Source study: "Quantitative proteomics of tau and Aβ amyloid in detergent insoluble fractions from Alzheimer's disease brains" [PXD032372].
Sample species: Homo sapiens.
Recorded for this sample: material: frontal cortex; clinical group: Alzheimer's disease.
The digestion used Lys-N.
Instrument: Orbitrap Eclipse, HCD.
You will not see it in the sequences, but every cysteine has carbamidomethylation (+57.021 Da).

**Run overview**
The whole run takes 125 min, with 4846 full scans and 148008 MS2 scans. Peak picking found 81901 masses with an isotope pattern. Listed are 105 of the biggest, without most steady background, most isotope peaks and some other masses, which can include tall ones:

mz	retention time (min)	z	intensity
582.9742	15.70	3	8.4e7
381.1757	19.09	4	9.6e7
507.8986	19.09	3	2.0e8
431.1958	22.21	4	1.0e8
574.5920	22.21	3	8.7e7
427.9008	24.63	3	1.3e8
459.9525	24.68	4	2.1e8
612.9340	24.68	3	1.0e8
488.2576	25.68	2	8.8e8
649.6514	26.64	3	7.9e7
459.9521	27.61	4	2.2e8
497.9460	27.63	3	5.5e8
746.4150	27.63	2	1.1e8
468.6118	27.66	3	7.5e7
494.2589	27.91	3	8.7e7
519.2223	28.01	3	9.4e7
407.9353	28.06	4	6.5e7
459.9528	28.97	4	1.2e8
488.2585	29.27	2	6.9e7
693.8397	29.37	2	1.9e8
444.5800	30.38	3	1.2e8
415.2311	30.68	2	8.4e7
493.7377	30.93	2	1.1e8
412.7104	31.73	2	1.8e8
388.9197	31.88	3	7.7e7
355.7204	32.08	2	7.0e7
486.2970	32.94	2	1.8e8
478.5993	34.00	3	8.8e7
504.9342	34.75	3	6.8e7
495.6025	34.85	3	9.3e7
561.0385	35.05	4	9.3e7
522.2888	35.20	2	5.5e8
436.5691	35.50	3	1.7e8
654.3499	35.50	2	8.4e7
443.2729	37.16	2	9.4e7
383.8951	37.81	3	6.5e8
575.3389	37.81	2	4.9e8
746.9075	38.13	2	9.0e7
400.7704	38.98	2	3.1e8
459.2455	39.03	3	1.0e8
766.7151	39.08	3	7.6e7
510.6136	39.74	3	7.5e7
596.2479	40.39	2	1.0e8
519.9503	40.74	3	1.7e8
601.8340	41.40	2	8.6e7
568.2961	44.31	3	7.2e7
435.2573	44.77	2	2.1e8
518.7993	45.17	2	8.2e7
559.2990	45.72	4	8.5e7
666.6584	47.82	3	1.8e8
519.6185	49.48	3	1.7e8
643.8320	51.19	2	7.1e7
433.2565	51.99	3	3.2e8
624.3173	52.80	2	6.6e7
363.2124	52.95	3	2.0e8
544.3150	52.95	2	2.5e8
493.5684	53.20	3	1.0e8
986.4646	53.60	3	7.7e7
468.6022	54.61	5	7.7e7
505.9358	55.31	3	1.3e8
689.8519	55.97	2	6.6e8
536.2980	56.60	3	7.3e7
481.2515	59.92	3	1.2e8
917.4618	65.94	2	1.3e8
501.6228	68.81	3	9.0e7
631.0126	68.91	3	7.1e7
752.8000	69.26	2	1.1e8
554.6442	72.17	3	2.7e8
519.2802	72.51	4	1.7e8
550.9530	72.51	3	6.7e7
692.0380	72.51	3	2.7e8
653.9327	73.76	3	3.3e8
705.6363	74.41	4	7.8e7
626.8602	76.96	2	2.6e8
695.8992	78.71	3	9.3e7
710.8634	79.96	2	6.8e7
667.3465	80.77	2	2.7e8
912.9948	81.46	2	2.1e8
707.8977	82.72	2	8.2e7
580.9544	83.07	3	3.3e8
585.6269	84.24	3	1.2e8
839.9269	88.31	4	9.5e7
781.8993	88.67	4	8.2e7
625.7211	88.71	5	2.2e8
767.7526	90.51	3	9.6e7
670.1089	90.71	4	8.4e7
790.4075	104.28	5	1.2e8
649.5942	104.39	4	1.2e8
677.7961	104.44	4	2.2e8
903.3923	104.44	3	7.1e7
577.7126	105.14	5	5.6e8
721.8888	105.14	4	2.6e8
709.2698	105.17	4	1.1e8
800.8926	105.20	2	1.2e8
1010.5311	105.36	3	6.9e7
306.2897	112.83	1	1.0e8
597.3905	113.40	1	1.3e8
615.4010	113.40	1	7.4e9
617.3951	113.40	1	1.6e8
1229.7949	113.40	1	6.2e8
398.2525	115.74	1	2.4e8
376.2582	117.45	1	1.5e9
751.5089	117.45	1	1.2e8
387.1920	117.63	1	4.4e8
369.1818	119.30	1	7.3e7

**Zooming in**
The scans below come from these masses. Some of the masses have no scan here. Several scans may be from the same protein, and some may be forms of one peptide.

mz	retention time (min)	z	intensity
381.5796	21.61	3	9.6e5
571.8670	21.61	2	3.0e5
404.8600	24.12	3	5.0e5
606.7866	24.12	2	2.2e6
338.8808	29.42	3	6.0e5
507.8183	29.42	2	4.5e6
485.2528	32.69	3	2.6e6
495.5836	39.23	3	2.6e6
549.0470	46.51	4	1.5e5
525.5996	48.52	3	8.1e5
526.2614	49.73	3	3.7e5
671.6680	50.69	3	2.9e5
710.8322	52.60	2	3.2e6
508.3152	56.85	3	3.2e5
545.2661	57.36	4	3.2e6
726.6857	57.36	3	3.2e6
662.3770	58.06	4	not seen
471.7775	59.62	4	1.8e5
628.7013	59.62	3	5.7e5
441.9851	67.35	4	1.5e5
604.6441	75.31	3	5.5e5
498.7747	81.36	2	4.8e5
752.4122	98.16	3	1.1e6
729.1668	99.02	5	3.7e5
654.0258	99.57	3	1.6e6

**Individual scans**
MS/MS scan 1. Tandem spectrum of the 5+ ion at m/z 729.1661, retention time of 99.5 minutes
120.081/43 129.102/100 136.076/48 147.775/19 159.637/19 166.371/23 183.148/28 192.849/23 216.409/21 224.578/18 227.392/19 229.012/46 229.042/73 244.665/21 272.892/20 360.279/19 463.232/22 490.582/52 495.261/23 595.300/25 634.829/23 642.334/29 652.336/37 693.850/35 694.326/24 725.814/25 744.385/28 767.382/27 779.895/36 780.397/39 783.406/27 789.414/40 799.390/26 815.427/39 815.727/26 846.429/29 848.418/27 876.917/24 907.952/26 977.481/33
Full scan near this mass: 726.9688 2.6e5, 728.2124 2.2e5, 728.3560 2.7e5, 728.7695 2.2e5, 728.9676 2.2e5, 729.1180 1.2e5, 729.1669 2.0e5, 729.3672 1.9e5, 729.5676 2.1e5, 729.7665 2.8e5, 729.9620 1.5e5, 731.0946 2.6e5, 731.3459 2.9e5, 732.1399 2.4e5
Peptide: unidentified

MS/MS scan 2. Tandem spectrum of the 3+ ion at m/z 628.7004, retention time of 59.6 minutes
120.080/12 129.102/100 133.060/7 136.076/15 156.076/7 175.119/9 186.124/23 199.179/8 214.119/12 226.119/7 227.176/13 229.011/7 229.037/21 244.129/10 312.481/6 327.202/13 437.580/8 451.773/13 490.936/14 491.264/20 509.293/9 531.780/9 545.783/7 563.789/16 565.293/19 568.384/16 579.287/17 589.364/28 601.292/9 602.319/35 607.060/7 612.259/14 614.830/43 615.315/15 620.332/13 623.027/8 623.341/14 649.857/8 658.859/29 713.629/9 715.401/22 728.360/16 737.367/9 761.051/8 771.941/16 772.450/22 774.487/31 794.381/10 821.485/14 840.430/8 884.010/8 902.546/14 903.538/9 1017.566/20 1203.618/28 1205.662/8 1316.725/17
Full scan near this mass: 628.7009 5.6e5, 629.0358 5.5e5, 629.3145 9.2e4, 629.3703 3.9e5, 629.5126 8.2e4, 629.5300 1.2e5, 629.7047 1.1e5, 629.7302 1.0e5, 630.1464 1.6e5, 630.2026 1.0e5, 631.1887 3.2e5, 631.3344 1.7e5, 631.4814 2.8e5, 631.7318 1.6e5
Peptide: KNVLLLGEDGAGKTSLIR
Certainty: confident
Protein: Cytoplasmic dynein 1 light intermediate chain 1 (DYNC1LI1, Q9Y6G9)
Fragment annotation:
y1 175.119
b2-NH3 226.119
int NVL 327.202
y9++ 451.773
y10++ 509.293
y11-NH3++ 565.293
b5 568.384
y5 589.364
y12++ 602.319
prec-NH3+++ 623.027
y13-H2O++ 649.857
y13++ 658.859
y14++ 715.401
y15++ 771.941
y7 774.487
y16++ 821.485
y9 902.546
y10 1017.566
y12 1203.618
y13 1316.725

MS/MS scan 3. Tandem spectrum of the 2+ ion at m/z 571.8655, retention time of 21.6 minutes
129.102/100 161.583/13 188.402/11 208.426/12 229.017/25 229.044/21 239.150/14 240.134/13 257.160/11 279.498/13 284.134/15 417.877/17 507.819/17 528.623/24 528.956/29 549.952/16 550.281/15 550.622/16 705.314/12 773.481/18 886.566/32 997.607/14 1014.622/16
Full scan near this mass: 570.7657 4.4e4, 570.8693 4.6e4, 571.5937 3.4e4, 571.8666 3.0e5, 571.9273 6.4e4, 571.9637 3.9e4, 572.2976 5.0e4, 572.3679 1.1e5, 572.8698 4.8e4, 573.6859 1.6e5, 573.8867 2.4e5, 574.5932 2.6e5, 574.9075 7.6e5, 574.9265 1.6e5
Peptide: KQIGIIKTNK
Certainty: probable
Protein: RNA-binding protein FUS (FUS, P35637) (or a close relative)
Fragment annotation:
y1-H2O 129.102
b2-H2O 239.150
b2-NH3 240.134
b2 257.160
y9++ 507.819
y7 773.481
y8 886.566
y9 1014.622

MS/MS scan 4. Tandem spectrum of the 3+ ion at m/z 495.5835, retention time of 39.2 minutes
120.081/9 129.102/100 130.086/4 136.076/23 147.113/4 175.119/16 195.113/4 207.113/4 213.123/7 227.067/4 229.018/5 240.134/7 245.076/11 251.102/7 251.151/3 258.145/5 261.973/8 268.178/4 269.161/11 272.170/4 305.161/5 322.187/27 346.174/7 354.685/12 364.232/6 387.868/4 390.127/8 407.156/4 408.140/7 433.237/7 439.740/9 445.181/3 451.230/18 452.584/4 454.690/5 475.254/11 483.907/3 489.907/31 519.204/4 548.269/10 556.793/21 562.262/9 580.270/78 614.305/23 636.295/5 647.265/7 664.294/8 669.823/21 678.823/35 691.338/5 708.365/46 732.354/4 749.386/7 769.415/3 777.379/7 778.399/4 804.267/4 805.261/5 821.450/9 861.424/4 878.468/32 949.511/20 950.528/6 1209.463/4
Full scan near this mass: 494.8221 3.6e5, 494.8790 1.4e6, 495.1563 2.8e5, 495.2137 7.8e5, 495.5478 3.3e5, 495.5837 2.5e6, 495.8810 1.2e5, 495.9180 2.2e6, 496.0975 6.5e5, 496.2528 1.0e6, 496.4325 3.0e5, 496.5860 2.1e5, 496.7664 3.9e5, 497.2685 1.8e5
Peptide: KEDYAGLKEEFR
Certainty: confident
Protein: Glutathione S-transferase omega-1 (GSTO1, P78417)
Fragment annotation:
imm F 120.081
imm Y 136.076
y1 175.119
int ED-H2O 227.067
b2-H2O 240.134
int ED 245.076
b2 258.145
y2-NH3 305.161
y2 322.187
y5-NH3++ 346.174
y5++ 354.685
int EDY-H2O 390.127
int DYAG 407.156
int EDY 408.140
y7++ 439.740
y3 451.230
y8++ 475.254
prec-NH3+++ 489.907
b4-NH3 519.204
y9-NH3++ 548.269
y9++ 556.793
y4-H2O 562.262
y4 580.270
y10++ 614.305
a6 636.295
b6-NH3 647.265
b6 664.294
y11-H2O++ 669.823
y11++ 678.823
y5-NH3 691.338
y5 708.365
a7 749.386
b7 777.379
y6 821.450
y7 878.468
y8 949.511

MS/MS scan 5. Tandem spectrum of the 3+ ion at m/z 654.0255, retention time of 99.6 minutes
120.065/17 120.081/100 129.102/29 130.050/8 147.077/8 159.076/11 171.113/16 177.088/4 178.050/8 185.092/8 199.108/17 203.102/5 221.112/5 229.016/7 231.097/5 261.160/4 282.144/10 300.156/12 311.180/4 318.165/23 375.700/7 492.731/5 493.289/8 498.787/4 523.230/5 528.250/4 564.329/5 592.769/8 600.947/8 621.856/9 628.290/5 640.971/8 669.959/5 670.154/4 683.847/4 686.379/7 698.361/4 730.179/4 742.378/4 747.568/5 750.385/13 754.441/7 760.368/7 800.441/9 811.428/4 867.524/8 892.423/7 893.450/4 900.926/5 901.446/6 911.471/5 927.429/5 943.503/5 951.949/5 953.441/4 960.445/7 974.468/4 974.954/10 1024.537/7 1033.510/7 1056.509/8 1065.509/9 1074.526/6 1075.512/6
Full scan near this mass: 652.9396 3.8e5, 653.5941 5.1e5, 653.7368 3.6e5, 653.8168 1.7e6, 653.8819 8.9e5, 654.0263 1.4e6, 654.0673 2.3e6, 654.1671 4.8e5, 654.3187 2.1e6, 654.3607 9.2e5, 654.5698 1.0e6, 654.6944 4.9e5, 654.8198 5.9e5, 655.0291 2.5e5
Peptide: KEKAPSIIFIDELDAIGT
Certainty: probable
Protein: 26S proteasome regulatory subunit 6A (PSMC3, P17980)
Fragment annotation:
y1 120.065
imm F 120.081
y2-H2O 159.076
y2 177.088
int LDA 300.156
b11++ 621.856
b12++ 686.379
b7 754.441
b14++ 800.441
b8 867.524
y10-H2O 1075.512

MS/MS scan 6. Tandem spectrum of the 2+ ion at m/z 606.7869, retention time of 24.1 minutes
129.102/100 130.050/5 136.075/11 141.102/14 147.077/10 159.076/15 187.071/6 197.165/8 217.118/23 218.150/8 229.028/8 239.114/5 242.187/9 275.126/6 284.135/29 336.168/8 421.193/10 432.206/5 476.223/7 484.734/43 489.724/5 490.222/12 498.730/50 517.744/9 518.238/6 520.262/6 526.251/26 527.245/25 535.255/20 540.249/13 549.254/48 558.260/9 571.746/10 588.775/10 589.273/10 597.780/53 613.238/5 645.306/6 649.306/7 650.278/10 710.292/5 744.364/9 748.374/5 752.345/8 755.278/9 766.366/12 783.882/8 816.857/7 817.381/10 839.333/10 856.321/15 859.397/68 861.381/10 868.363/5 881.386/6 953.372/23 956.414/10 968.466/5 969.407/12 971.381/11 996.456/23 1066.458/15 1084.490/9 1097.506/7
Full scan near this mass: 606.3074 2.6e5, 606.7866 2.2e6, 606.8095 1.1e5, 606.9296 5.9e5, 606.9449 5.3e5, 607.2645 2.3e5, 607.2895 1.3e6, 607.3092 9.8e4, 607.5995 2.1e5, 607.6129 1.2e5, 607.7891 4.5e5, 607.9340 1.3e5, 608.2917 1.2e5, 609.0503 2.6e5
Peptide: KLNECVDHTP
Certainty: confident
Protein: Glutathione S-transferase omega-1 (GSTO1, P78417)
Fragment annotation:
y2 217.118
int HT 239.114
b2 242.187
y3-H2O 336.168
b7-H2O++ 421.193
b8-H2O++ 489.724
b8-NH3++ 490.222
b8++ 498.730
b9-H2O++ 540.249
b9++ 549.254
prec-H2O++ 597.780
b5 645.306
y6-H2O 710.292
b6 744.364
y7-H2O 839.333
b7 859.397
y8-H2O 953.372
a8 968.466
y8 971.381
b8 996.456
y9-H2O 1066.458
b9 1097.506

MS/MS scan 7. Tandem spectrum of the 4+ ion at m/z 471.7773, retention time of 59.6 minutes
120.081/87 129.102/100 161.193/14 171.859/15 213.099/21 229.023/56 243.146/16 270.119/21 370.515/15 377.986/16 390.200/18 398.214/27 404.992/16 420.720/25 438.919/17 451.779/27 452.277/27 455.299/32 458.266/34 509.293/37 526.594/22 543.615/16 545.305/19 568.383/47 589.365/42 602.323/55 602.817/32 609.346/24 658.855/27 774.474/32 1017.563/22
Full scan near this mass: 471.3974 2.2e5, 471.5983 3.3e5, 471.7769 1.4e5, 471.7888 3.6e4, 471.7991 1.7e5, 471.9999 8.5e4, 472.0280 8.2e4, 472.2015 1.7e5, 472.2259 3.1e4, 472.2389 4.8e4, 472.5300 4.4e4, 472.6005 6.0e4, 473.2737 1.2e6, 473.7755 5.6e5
The same neutral mass as scan 2, at another charge and at about the same time. The peaks in common include scan 2's b5, y5, y7, y9++, y10, y10++, y12++ and y13++.
Peptide: KNVLLLGEDGAGKTSLIR
Certainty: probable
Protein: Cytoplasmic dynein 1 light intermediate chain 1 (DYNC1LI1, Q9Y6G9)
Fragment annotation:
b2 243.146
y9++ 451.779
y9++ 13C 452.277
b4 455.299
y10++ 509.293
b5 568.383
y5 589.365
y12++ 602.323
y13++ 658.855
y7 774.474
y10 1017.563

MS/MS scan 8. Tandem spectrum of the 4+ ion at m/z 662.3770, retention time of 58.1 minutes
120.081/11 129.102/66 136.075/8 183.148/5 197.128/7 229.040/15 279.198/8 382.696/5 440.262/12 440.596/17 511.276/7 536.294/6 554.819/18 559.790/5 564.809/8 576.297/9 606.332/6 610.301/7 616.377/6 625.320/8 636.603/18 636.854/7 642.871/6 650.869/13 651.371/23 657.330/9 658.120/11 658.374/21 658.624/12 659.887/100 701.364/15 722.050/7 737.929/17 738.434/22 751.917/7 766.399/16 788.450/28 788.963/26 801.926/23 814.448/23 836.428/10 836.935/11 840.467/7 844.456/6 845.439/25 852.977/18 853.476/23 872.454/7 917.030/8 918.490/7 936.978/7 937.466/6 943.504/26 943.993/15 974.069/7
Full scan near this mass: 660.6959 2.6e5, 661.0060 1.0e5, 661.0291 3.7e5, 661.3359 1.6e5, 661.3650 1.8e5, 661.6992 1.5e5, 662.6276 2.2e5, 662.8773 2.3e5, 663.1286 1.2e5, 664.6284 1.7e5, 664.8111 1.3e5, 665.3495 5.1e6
Peptide: KGCLELIKETGVPIAGRHAVVVGRS
Certainty: probable
Protein: C-1-tetrahydrofolate synthase, cytoplasmic (MTHFD1, P11586)
Fragment annotation:
y13+++ 440.262
y13+++ 13C 440.596
b9++ 536.294
y11++ 554.819
y6 616.377
y13-NH3++ 651.371
prec-NH3++++ 658.120
prec-NH3++++ 13C 658.374
prec-NH3++++ 13C2 658.624
y13++ 659.887
b6 701.364
y15++ 737.929
y15++ 13C 738.434
y16++ 788.450
b7 814.448
y17-NH3++ 844.456
y17++ 852.977
y17++ 13C 853.476
y18++ 917.030

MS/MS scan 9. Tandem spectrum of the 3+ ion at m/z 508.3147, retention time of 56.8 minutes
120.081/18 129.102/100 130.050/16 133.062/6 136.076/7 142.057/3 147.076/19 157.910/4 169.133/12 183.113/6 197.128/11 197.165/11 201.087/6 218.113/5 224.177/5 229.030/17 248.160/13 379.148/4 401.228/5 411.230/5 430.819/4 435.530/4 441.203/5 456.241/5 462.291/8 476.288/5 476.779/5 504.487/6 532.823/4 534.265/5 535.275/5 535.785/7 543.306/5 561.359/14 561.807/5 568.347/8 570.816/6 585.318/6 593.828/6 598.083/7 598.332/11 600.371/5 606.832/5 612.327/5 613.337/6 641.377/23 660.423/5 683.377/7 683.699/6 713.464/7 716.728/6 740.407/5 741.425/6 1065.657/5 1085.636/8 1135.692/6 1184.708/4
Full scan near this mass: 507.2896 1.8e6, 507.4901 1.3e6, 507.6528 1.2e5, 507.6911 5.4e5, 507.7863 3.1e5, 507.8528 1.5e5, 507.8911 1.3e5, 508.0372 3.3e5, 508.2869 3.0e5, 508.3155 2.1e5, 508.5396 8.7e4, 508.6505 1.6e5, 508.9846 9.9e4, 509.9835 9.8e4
Peptide: KLPVEDKIRIIAQ
Certainty: confident
Protein: C-1-tetrahydrofolate synthase, cytoplasmic (MTHFD1, P11586)
Fragment annotation:
y1-NH3 130.050
y1 147.076
y2-NH3 201.087
y2 218.113
b2-H2O 224.177
y11++ 641.377
y6 713.464
y9 1085.636
y10 1184.708

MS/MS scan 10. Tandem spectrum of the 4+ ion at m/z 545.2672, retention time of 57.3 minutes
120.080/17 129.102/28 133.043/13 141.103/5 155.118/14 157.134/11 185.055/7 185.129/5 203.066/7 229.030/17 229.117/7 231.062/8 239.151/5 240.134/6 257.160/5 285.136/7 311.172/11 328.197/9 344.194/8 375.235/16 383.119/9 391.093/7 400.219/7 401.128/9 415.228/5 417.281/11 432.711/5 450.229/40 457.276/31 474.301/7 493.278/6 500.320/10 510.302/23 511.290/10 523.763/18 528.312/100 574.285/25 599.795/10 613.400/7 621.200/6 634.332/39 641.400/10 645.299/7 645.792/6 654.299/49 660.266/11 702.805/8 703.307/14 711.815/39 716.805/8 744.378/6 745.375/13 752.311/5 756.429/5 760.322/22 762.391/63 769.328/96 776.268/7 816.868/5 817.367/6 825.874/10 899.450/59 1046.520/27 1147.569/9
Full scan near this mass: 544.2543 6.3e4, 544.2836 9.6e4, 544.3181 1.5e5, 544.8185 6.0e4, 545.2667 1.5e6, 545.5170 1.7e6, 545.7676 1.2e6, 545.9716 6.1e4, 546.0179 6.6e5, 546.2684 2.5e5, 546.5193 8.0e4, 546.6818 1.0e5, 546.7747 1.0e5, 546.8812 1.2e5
Peptide: KQSIAIDDCTFHQCVRLS
Certainty: confident
Protein: AP-2 complex subunit mu (AP2M1, Q96CW1)
Fragment annotation:
b2-H2O++ 120.080
imm C(cam) 133.043
int IA-CO 157.134
int IA 185.129
int DD-CO 203.066
int ID 229.117
int DD 231.062
b2-H2O 239.151
b2-NH3 240.134
b2 257.160
int FH 285.136
b3 344.194
y3 375.235
int DDC 391.093
int QSIA 400.219
y7++ 450.229
b4 457.276
y4 474.301
a5 500.320
b5-H2O 510.302
b5-NH3 511.290
y8++ 523.763
b5 528.312
y9++ 574.285
a6 613.400
y5 634.332
b6 641.400
y10-H2O++ 645.299
y10-NH3++ 645.792
y10++ 654.299
y11-H2O++ 702.805
y11-NH3++ 703.307
y11++ 711.815
y6-H2O 744.378
b7 756.429
y12-H2O++ 760.322
y6 762.391
y12++ 769.328
y13-H2O++ 816.868
y13-H2O++ 13C 817.367
y13++ 825.874
y7 899.450
y8 1046.520
y9 1147.569

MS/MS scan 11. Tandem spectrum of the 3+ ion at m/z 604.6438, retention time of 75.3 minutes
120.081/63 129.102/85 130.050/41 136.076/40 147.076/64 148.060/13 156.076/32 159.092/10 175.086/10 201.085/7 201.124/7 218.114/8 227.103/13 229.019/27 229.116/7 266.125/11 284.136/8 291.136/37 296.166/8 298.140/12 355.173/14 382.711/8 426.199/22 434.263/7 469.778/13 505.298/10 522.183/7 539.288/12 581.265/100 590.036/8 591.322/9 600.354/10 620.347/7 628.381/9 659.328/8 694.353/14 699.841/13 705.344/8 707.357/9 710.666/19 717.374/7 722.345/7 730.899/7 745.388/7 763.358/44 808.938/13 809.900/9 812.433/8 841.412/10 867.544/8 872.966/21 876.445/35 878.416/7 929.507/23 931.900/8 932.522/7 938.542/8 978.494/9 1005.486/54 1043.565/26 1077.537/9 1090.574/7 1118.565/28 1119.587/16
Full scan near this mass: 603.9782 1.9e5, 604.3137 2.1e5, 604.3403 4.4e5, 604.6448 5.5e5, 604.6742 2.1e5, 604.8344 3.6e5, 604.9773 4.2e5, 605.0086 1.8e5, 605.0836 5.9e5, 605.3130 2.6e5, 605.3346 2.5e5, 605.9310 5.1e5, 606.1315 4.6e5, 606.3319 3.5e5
Peptide: KIYGADDIELLPEAQH
Certainty: confident
Protein: C-1-tetrahydrofolate synthase, cytoplasmic (MTHFD1, P11586)
Fragment annotation:
imm Y 136.076
y1 156.076
y2-H2O 266.125
y2 284.136
y5++ 291.136
int PEA 298.140
y3 355.173
int PEAQ 426.199
y5 581.265
y6 694.353
b7 763.358
b8 876.445
b9 1005.486
a10 1090.574
b10 1118.565

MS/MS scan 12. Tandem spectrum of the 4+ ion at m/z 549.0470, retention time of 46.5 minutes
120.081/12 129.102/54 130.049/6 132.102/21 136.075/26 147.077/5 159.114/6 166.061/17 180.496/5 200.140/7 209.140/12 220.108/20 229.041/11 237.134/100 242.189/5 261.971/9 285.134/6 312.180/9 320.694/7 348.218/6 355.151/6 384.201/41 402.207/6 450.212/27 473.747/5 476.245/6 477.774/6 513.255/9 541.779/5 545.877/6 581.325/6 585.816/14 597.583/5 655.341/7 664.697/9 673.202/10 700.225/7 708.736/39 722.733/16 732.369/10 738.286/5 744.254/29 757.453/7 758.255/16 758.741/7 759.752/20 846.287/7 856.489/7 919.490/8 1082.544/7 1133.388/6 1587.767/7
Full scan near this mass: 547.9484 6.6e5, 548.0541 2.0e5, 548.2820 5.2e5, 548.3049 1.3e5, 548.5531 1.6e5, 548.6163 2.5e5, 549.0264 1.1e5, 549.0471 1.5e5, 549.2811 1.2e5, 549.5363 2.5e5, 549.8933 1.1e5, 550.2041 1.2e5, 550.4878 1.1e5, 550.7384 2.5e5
Peptide: KKTGQPMINLYTDRETGKL
Certainty: probable
Protein: RNA-binding protein FUS (FUS, P35637)
Fragment annotation:
b2++ 129.102
y1 132.102
imm Y 136.075
y3++ 159.114
y2-H2O 242.189
b6-NH3++ 312.180
b6++ 320.694
y9++ 541.779
y11++ 655.341
y8 919.490
y9 1082.544

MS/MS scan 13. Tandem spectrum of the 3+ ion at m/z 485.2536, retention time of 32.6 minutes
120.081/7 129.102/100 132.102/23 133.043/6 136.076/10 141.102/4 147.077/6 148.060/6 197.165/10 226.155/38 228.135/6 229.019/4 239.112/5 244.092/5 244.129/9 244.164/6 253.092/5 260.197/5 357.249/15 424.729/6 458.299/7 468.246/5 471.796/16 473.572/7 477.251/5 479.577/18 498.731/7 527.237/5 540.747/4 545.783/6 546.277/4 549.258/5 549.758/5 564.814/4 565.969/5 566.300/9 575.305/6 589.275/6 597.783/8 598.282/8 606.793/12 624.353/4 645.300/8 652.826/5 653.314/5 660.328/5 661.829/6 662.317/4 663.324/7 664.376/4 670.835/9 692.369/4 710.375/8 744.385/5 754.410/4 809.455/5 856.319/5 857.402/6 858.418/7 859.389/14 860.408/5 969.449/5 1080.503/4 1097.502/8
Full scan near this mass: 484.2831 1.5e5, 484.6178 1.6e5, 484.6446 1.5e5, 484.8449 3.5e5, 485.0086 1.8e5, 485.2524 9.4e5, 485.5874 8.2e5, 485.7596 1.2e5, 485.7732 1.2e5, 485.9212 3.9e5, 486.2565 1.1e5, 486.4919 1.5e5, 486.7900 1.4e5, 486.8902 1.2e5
Compared with scan 6, this peptide measures about 241.18 Da heavier. The peaks in common include that scan's b5, b7, b8++, b9 and b9++. Moved by the same mass: scan 6's y2 to 458.299 (y4 here).
Peptide: KLNECVDHTPKL
Certainty: confident
Protein: Glutathione S-transferase omega-1 (GSTO1, P78417)
Fragment annotation:
y1 132.102
imm C(cam) 133.043
y2 260.197
y3 357.249
y4 458.299
b4-NH3 468.246
prec-NH3+++ 479.577
b8++ 498.731
b9-NH3++ 540.747
b9++ 549.258
y9++ 549.758
b10-NH3++ 589.275
b10++ 597.783
y10-NH3++ 598.282
y10++ 606.793
b5 645.300
b11-H2O++ 652.826
b11-NH3++ 653.314
b11++ 661.829
y11++ 663.324
y6-H2O 692.369
y6 710.375
b6 744.385
y7 809.455
b7 859.389
y9-H2O 1080.503
b9 1097.502

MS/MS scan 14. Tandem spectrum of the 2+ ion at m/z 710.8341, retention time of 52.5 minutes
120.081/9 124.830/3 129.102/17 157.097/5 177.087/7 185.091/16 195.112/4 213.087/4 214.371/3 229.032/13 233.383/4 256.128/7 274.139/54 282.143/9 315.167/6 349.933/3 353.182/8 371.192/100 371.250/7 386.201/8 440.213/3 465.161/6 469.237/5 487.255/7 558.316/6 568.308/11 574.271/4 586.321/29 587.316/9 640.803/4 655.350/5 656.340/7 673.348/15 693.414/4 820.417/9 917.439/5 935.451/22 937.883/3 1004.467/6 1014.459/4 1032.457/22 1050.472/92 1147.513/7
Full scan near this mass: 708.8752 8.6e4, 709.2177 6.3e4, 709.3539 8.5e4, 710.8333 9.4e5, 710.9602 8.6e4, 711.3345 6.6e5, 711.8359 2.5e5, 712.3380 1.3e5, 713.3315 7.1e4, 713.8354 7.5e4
Peptide: KGEATVSFDDPPSA
Certainty: confident
Protein: RNA-binding protein FUS (FUS, P35637) (or a close relative)
Fragment annotation:
imm F 120.081
int PS-CO 157.097
y2 177.087
int PS 185.091
int PP 195.112
int DP 213.087
y3-H2O 256.128
y3 274.139
int PPS 282.143
b3 315.167
y4-H2O 353.182
y4 371.192
b4 386.201
int SFDD 465.161
b5-H2O 469.237
b5 487.255
b6-H2O 568.308
b11++ 574.271
b6 586.321
b7-H2O 655.350
b7 673.348
b8 820.417
b9-H2O 917.439
b9 935.451
b10-H2O 1032.457
b10 1050.472
b11 1147.513

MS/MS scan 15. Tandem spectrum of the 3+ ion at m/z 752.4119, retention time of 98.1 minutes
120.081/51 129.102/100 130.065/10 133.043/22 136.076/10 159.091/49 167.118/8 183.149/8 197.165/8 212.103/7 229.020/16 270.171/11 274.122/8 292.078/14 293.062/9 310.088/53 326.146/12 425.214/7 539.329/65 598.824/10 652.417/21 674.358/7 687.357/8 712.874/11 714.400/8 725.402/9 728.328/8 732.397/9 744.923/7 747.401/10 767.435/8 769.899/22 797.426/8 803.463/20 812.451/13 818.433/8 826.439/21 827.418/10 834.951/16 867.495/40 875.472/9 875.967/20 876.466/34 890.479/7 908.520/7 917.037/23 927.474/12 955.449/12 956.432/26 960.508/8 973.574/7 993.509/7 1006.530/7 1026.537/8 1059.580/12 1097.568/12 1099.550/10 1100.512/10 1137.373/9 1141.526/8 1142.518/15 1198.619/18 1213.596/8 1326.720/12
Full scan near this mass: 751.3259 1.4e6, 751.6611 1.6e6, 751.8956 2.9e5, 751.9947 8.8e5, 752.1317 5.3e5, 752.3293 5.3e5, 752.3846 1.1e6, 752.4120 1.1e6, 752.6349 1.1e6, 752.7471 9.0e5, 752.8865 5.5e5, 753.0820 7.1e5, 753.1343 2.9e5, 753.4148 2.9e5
Peptide: KIEVRIPTPLNTSGVQVICM
Certainty: possible
Protein: AP-2 complex subunit mu (AP2M1, Q96CW1), if the peptide is right
Fragment annotation:
imm C(cam) 133.043
y2-H2O 292.078
y2 310.088
b14-H2O++ 744.923
b15++ 803.463
b16++ 867.495
b17-NH3++ 908.520
b17++ 917.037
b18++ 973.574
Probably co-isolated: KNSSYFVEWIPNNVKTAVCDIPPRGL (4+, m/z 751.88): y5 539.329, y6 652.417, y7 767.435, y8 927.474, b8 955.449, y9 1026.537, y10 1097.568, b9 1141.526, y11 1198.619, y12 1326.720

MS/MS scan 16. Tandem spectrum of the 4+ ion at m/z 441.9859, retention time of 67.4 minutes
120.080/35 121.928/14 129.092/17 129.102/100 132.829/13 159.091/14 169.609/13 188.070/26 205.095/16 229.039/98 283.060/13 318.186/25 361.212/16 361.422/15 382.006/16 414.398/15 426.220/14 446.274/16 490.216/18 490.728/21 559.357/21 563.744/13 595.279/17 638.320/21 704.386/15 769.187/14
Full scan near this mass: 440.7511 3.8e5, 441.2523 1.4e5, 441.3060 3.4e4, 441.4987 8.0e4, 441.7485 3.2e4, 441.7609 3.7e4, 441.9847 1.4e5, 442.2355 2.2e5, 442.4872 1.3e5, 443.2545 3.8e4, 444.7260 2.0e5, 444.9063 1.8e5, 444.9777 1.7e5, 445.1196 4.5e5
Peptide: KRFASGGCDNLIKLW
Certainty: probable
Protein: Protein SEC13 homolog (SEC13, P55735)
Fragment annotation:
imm F 120.080
imm W 159.091
y1 205.095
y2 318.186
y3 446.274
b9++ 490.216
y4 559.357
b11-NH3++ 595.279
b7 704.386

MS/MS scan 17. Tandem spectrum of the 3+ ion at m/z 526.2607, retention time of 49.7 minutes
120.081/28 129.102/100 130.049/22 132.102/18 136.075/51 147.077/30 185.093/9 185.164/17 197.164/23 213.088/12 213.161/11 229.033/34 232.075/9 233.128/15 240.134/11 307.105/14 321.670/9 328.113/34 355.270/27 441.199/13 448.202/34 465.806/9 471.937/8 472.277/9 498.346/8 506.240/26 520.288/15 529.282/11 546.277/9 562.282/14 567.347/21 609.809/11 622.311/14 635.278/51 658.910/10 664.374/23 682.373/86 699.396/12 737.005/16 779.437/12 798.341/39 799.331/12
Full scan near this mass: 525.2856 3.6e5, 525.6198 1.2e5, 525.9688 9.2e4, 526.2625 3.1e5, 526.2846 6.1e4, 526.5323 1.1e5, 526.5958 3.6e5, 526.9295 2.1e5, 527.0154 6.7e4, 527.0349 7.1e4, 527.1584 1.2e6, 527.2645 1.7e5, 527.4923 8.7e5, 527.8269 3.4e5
Peptide: KLLPDDPYEKACQ
Certainty: confident
Protein: Glutathione S-transferase omega-1 (GSTO1, P78417)
Fragment annotation:
y1-NH3 130.049
imm Y 136.075
y1 147.077
int PD-CO 185.093
int PD 213.088
int AC 232.075
y2 307.105
int PDD 328.113
b3 355.270
int LPDD 441.199
y7++ 448.202
y4 506.240
b5 567.347
y5 635.278
b6-H2O 664.374
b6 682.373
b7 779.437
y6 798.341

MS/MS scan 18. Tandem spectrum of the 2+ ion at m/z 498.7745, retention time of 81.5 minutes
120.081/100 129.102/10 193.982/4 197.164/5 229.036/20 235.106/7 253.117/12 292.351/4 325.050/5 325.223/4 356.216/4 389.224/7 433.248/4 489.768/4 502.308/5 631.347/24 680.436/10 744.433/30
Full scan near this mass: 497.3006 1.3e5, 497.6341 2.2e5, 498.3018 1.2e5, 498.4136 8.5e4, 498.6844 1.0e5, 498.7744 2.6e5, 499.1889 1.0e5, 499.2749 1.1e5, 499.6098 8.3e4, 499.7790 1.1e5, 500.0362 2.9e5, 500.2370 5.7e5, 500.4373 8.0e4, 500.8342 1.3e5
Peptide: KM[+15.9949]ILELFS
Certainty: probable
Protein: Glutathione S-transferase omega-1 (GSTO1, P78417)
Fragment annotation:
imm F 120.081
y2-H2O 235.106
y2 253.117
b3-CH4SO 325.223
int ILE 356.216
b3 389.224
prec-H2O++ 489.768
b4 502.308
b5 631.347
b6-CH4SO 680.436
b6 744.433

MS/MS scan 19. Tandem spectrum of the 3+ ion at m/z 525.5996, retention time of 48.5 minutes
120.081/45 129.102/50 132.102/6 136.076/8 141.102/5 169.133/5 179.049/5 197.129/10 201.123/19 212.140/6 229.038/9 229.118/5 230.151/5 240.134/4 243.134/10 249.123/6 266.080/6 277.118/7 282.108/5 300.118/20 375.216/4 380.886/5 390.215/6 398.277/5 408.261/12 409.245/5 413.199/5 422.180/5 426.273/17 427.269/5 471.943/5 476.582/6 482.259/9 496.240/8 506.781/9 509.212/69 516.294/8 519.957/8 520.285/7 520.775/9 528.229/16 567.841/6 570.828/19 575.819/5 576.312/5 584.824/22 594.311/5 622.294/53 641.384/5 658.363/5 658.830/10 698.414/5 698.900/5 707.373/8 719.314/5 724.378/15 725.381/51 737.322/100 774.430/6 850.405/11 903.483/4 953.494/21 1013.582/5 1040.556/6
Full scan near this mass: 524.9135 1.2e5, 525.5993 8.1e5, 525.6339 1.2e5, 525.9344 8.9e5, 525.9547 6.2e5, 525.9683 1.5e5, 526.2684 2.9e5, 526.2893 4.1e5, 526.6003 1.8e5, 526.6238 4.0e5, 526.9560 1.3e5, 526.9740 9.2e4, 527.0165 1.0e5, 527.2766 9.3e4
Peptide: KTPVPSDIDISRSC
Certainty: confident
Protein: C-1-tetrahydrofolate synthase, cytoplasmic (MTHFD1, P11586)
Fragment annotation:
int PV-CO 169.133
y1 179.049
int PV 197.129
int IS 201.123
b2-H2O 212.140
int DI 229.118
b2 230.151
y2 266.080
int PSD-H2O 282.108
int PSD 300.118
a4 398.277
b4-H2O 408.261
b4-NH3 409.245
int PSDI 413.199
y3 422.180
b4 426.273
int PVPSD 496.240
y4 509.212
int PSDID 528.229
y5 622.294
b7-H2O 707.373
y6-H2O 719.314
b7 725.381
y6 737.322
y7 850.405
b9 953.494

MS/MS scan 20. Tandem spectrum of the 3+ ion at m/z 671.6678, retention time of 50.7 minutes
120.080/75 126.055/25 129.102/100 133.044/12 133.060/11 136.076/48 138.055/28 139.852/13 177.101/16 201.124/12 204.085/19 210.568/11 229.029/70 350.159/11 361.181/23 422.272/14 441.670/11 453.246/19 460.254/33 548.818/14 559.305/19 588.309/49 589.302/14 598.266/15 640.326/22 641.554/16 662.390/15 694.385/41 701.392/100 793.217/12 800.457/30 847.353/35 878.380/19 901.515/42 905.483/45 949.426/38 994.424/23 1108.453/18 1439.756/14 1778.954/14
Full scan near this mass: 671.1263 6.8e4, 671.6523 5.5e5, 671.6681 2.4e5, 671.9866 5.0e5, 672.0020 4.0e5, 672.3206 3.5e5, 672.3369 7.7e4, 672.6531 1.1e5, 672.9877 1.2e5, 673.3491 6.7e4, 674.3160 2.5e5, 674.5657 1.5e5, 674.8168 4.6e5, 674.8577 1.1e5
Peptide: KSSGAGSTSDAYTVIQVGRE
Certainty: probable
Protein: Rab11 family-interacting protein 5 (RAB11FIP5, Q9BXF6)
Fragment annotation:
imm Y 136.076
y3 361.181
y4 460.254
y10-H2O++ 559.305
y5 588.309
b13-H2O++ 598.266
y6 701.392
y7 800.457
b10 878.380
y8 901.515
b11 949.426
Probably co-isolated: KVCNQCGFNPNPHLTQV (3+, m/z 671.65): y6 694.385, b7 847.353, y8 905.483, b8 994.424

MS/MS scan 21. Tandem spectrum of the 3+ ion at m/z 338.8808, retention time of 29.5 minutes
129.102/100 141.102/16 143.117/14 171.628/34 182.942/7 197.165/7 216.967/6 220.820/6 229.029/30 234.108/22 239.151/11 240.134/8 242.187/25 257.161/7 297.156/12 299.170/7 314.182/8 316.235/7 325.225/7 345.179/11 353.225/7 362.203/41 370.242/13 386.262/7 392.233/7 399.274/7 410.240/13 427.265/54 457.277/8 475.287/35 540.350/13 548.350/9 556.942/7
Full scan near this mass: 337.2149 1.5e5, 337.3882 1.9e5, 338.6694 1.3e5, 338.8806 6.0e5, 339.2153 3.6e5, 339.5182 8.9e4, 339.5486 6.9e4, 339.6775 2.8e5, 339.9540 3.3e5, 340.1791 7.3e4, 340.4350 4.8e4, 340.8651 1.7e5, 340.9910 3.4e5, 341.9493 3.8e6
Peptide: KQIGIIKTN
Certainty: confident
Protein: RNA-binding protein FUS (FUS, P35637) (or a close relative)
Fragment annotation:
y2 234.108
b2-H2O 239.151
b2-NH3 240.134
int IK 242.187
b2 257.161
int QIG 299.170
y3-NH3 345.179
y3 362.203
b3 370.242
a4 399.274
b4-NH3 410.240
b4 427.265
y4-H2O 457.277
y4 475.287
b5 540.350

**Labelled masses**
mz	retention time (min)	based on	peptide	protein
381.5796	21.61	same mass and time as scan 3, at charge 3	KQIGIIKTNK	FUS (or a close relative)
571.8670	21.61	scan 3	KQIGIIKTNK	FUS (or a close relative)
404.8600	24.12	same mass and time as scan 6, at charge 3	KLNECVDHTP	GSTO1
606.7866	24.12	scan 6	KLNECVDHTP	GSTO1
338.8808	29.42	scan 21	KQIGIIKTN	FUS (or a close relative)
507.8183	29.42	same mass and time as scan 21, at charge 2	KQIGIIKTN	FUS (or a close relative)
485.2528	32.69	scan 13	KLNECVDHTPKL	GSTO1
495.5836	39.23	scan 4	KEDYAGLKEEFR	GSTO1
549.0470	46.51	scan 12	KKTGQPMINLYTDRETGKL	FUS
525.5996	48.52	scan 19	KTPVPSDIDISRSC	MTHFD1
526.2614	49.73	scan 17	KLLPDDPYEKACQ	GSTO1
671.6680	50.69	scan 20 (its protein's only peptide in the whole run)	KSSGAGSTSDAYTVIQVGRE	RAB11FIP5 (rests on one peptide)
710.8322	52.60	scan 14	KGEATVSFDDPPSA	FUS (or a close relative)
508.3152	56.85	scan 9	KLPVEDKIRIIAQ	MTHFD1
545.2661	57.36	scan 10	KQSIAIDDCTFHQCVRLS	AP2M1
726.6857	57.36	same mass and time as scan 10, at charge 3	KQSIAIDDCTFHQCVRLS	AP2M1
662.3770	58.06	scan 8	KGCLELIKETGVPIAGRHAVVVGRS	MTHFD1
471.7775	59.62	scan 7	KNVLLLGEDGAGKTSLIR	DYNC1LI1
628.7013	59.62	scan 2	KNVLLLGEDGAGKTSLIR	DYNC1LI1
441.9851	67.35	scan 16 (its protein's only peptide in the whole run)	KRFASGGCDNLIKLW	SEC13 (rests on one peptide)
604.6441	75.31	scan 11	KIYGADDIELLPEAQH	MTHFD1
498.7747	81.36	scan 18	KM[+15.9949]ILELFS	GSTO1
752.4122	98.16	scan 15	KIEVRIPTPLNTSGVQVICM (uncertain)	AP2M1, if the peptide is right
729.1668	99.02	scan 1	no label	-
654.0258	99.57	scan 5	KEKAPSIIFIDELDAIGT	PSMC3

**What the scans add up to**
- Scans 3, 12, 14 and 21: 4 peptides of RNA-binding protein FUS (FUS, P35637). These scans cover residues 306-347 of its 526 residues. 3 of the peptides could also come from a close relative.
- Scans 4, 6, 13, 17 and 18: 5 peptides of Glutathione S-transferase omega-1 (GSTO1, P78417). These scans cover residues 101-121, 136-147 and 188-199 of its 241 residues.
- Scans 8, 9, 11 and 19: 4 peptides of C-1-tetrahydrofolate synthase, cytoplasmic (MTHFD1, P11586). These scans cover residues 150-174, 313-326 and 819-847 of its 935 residues.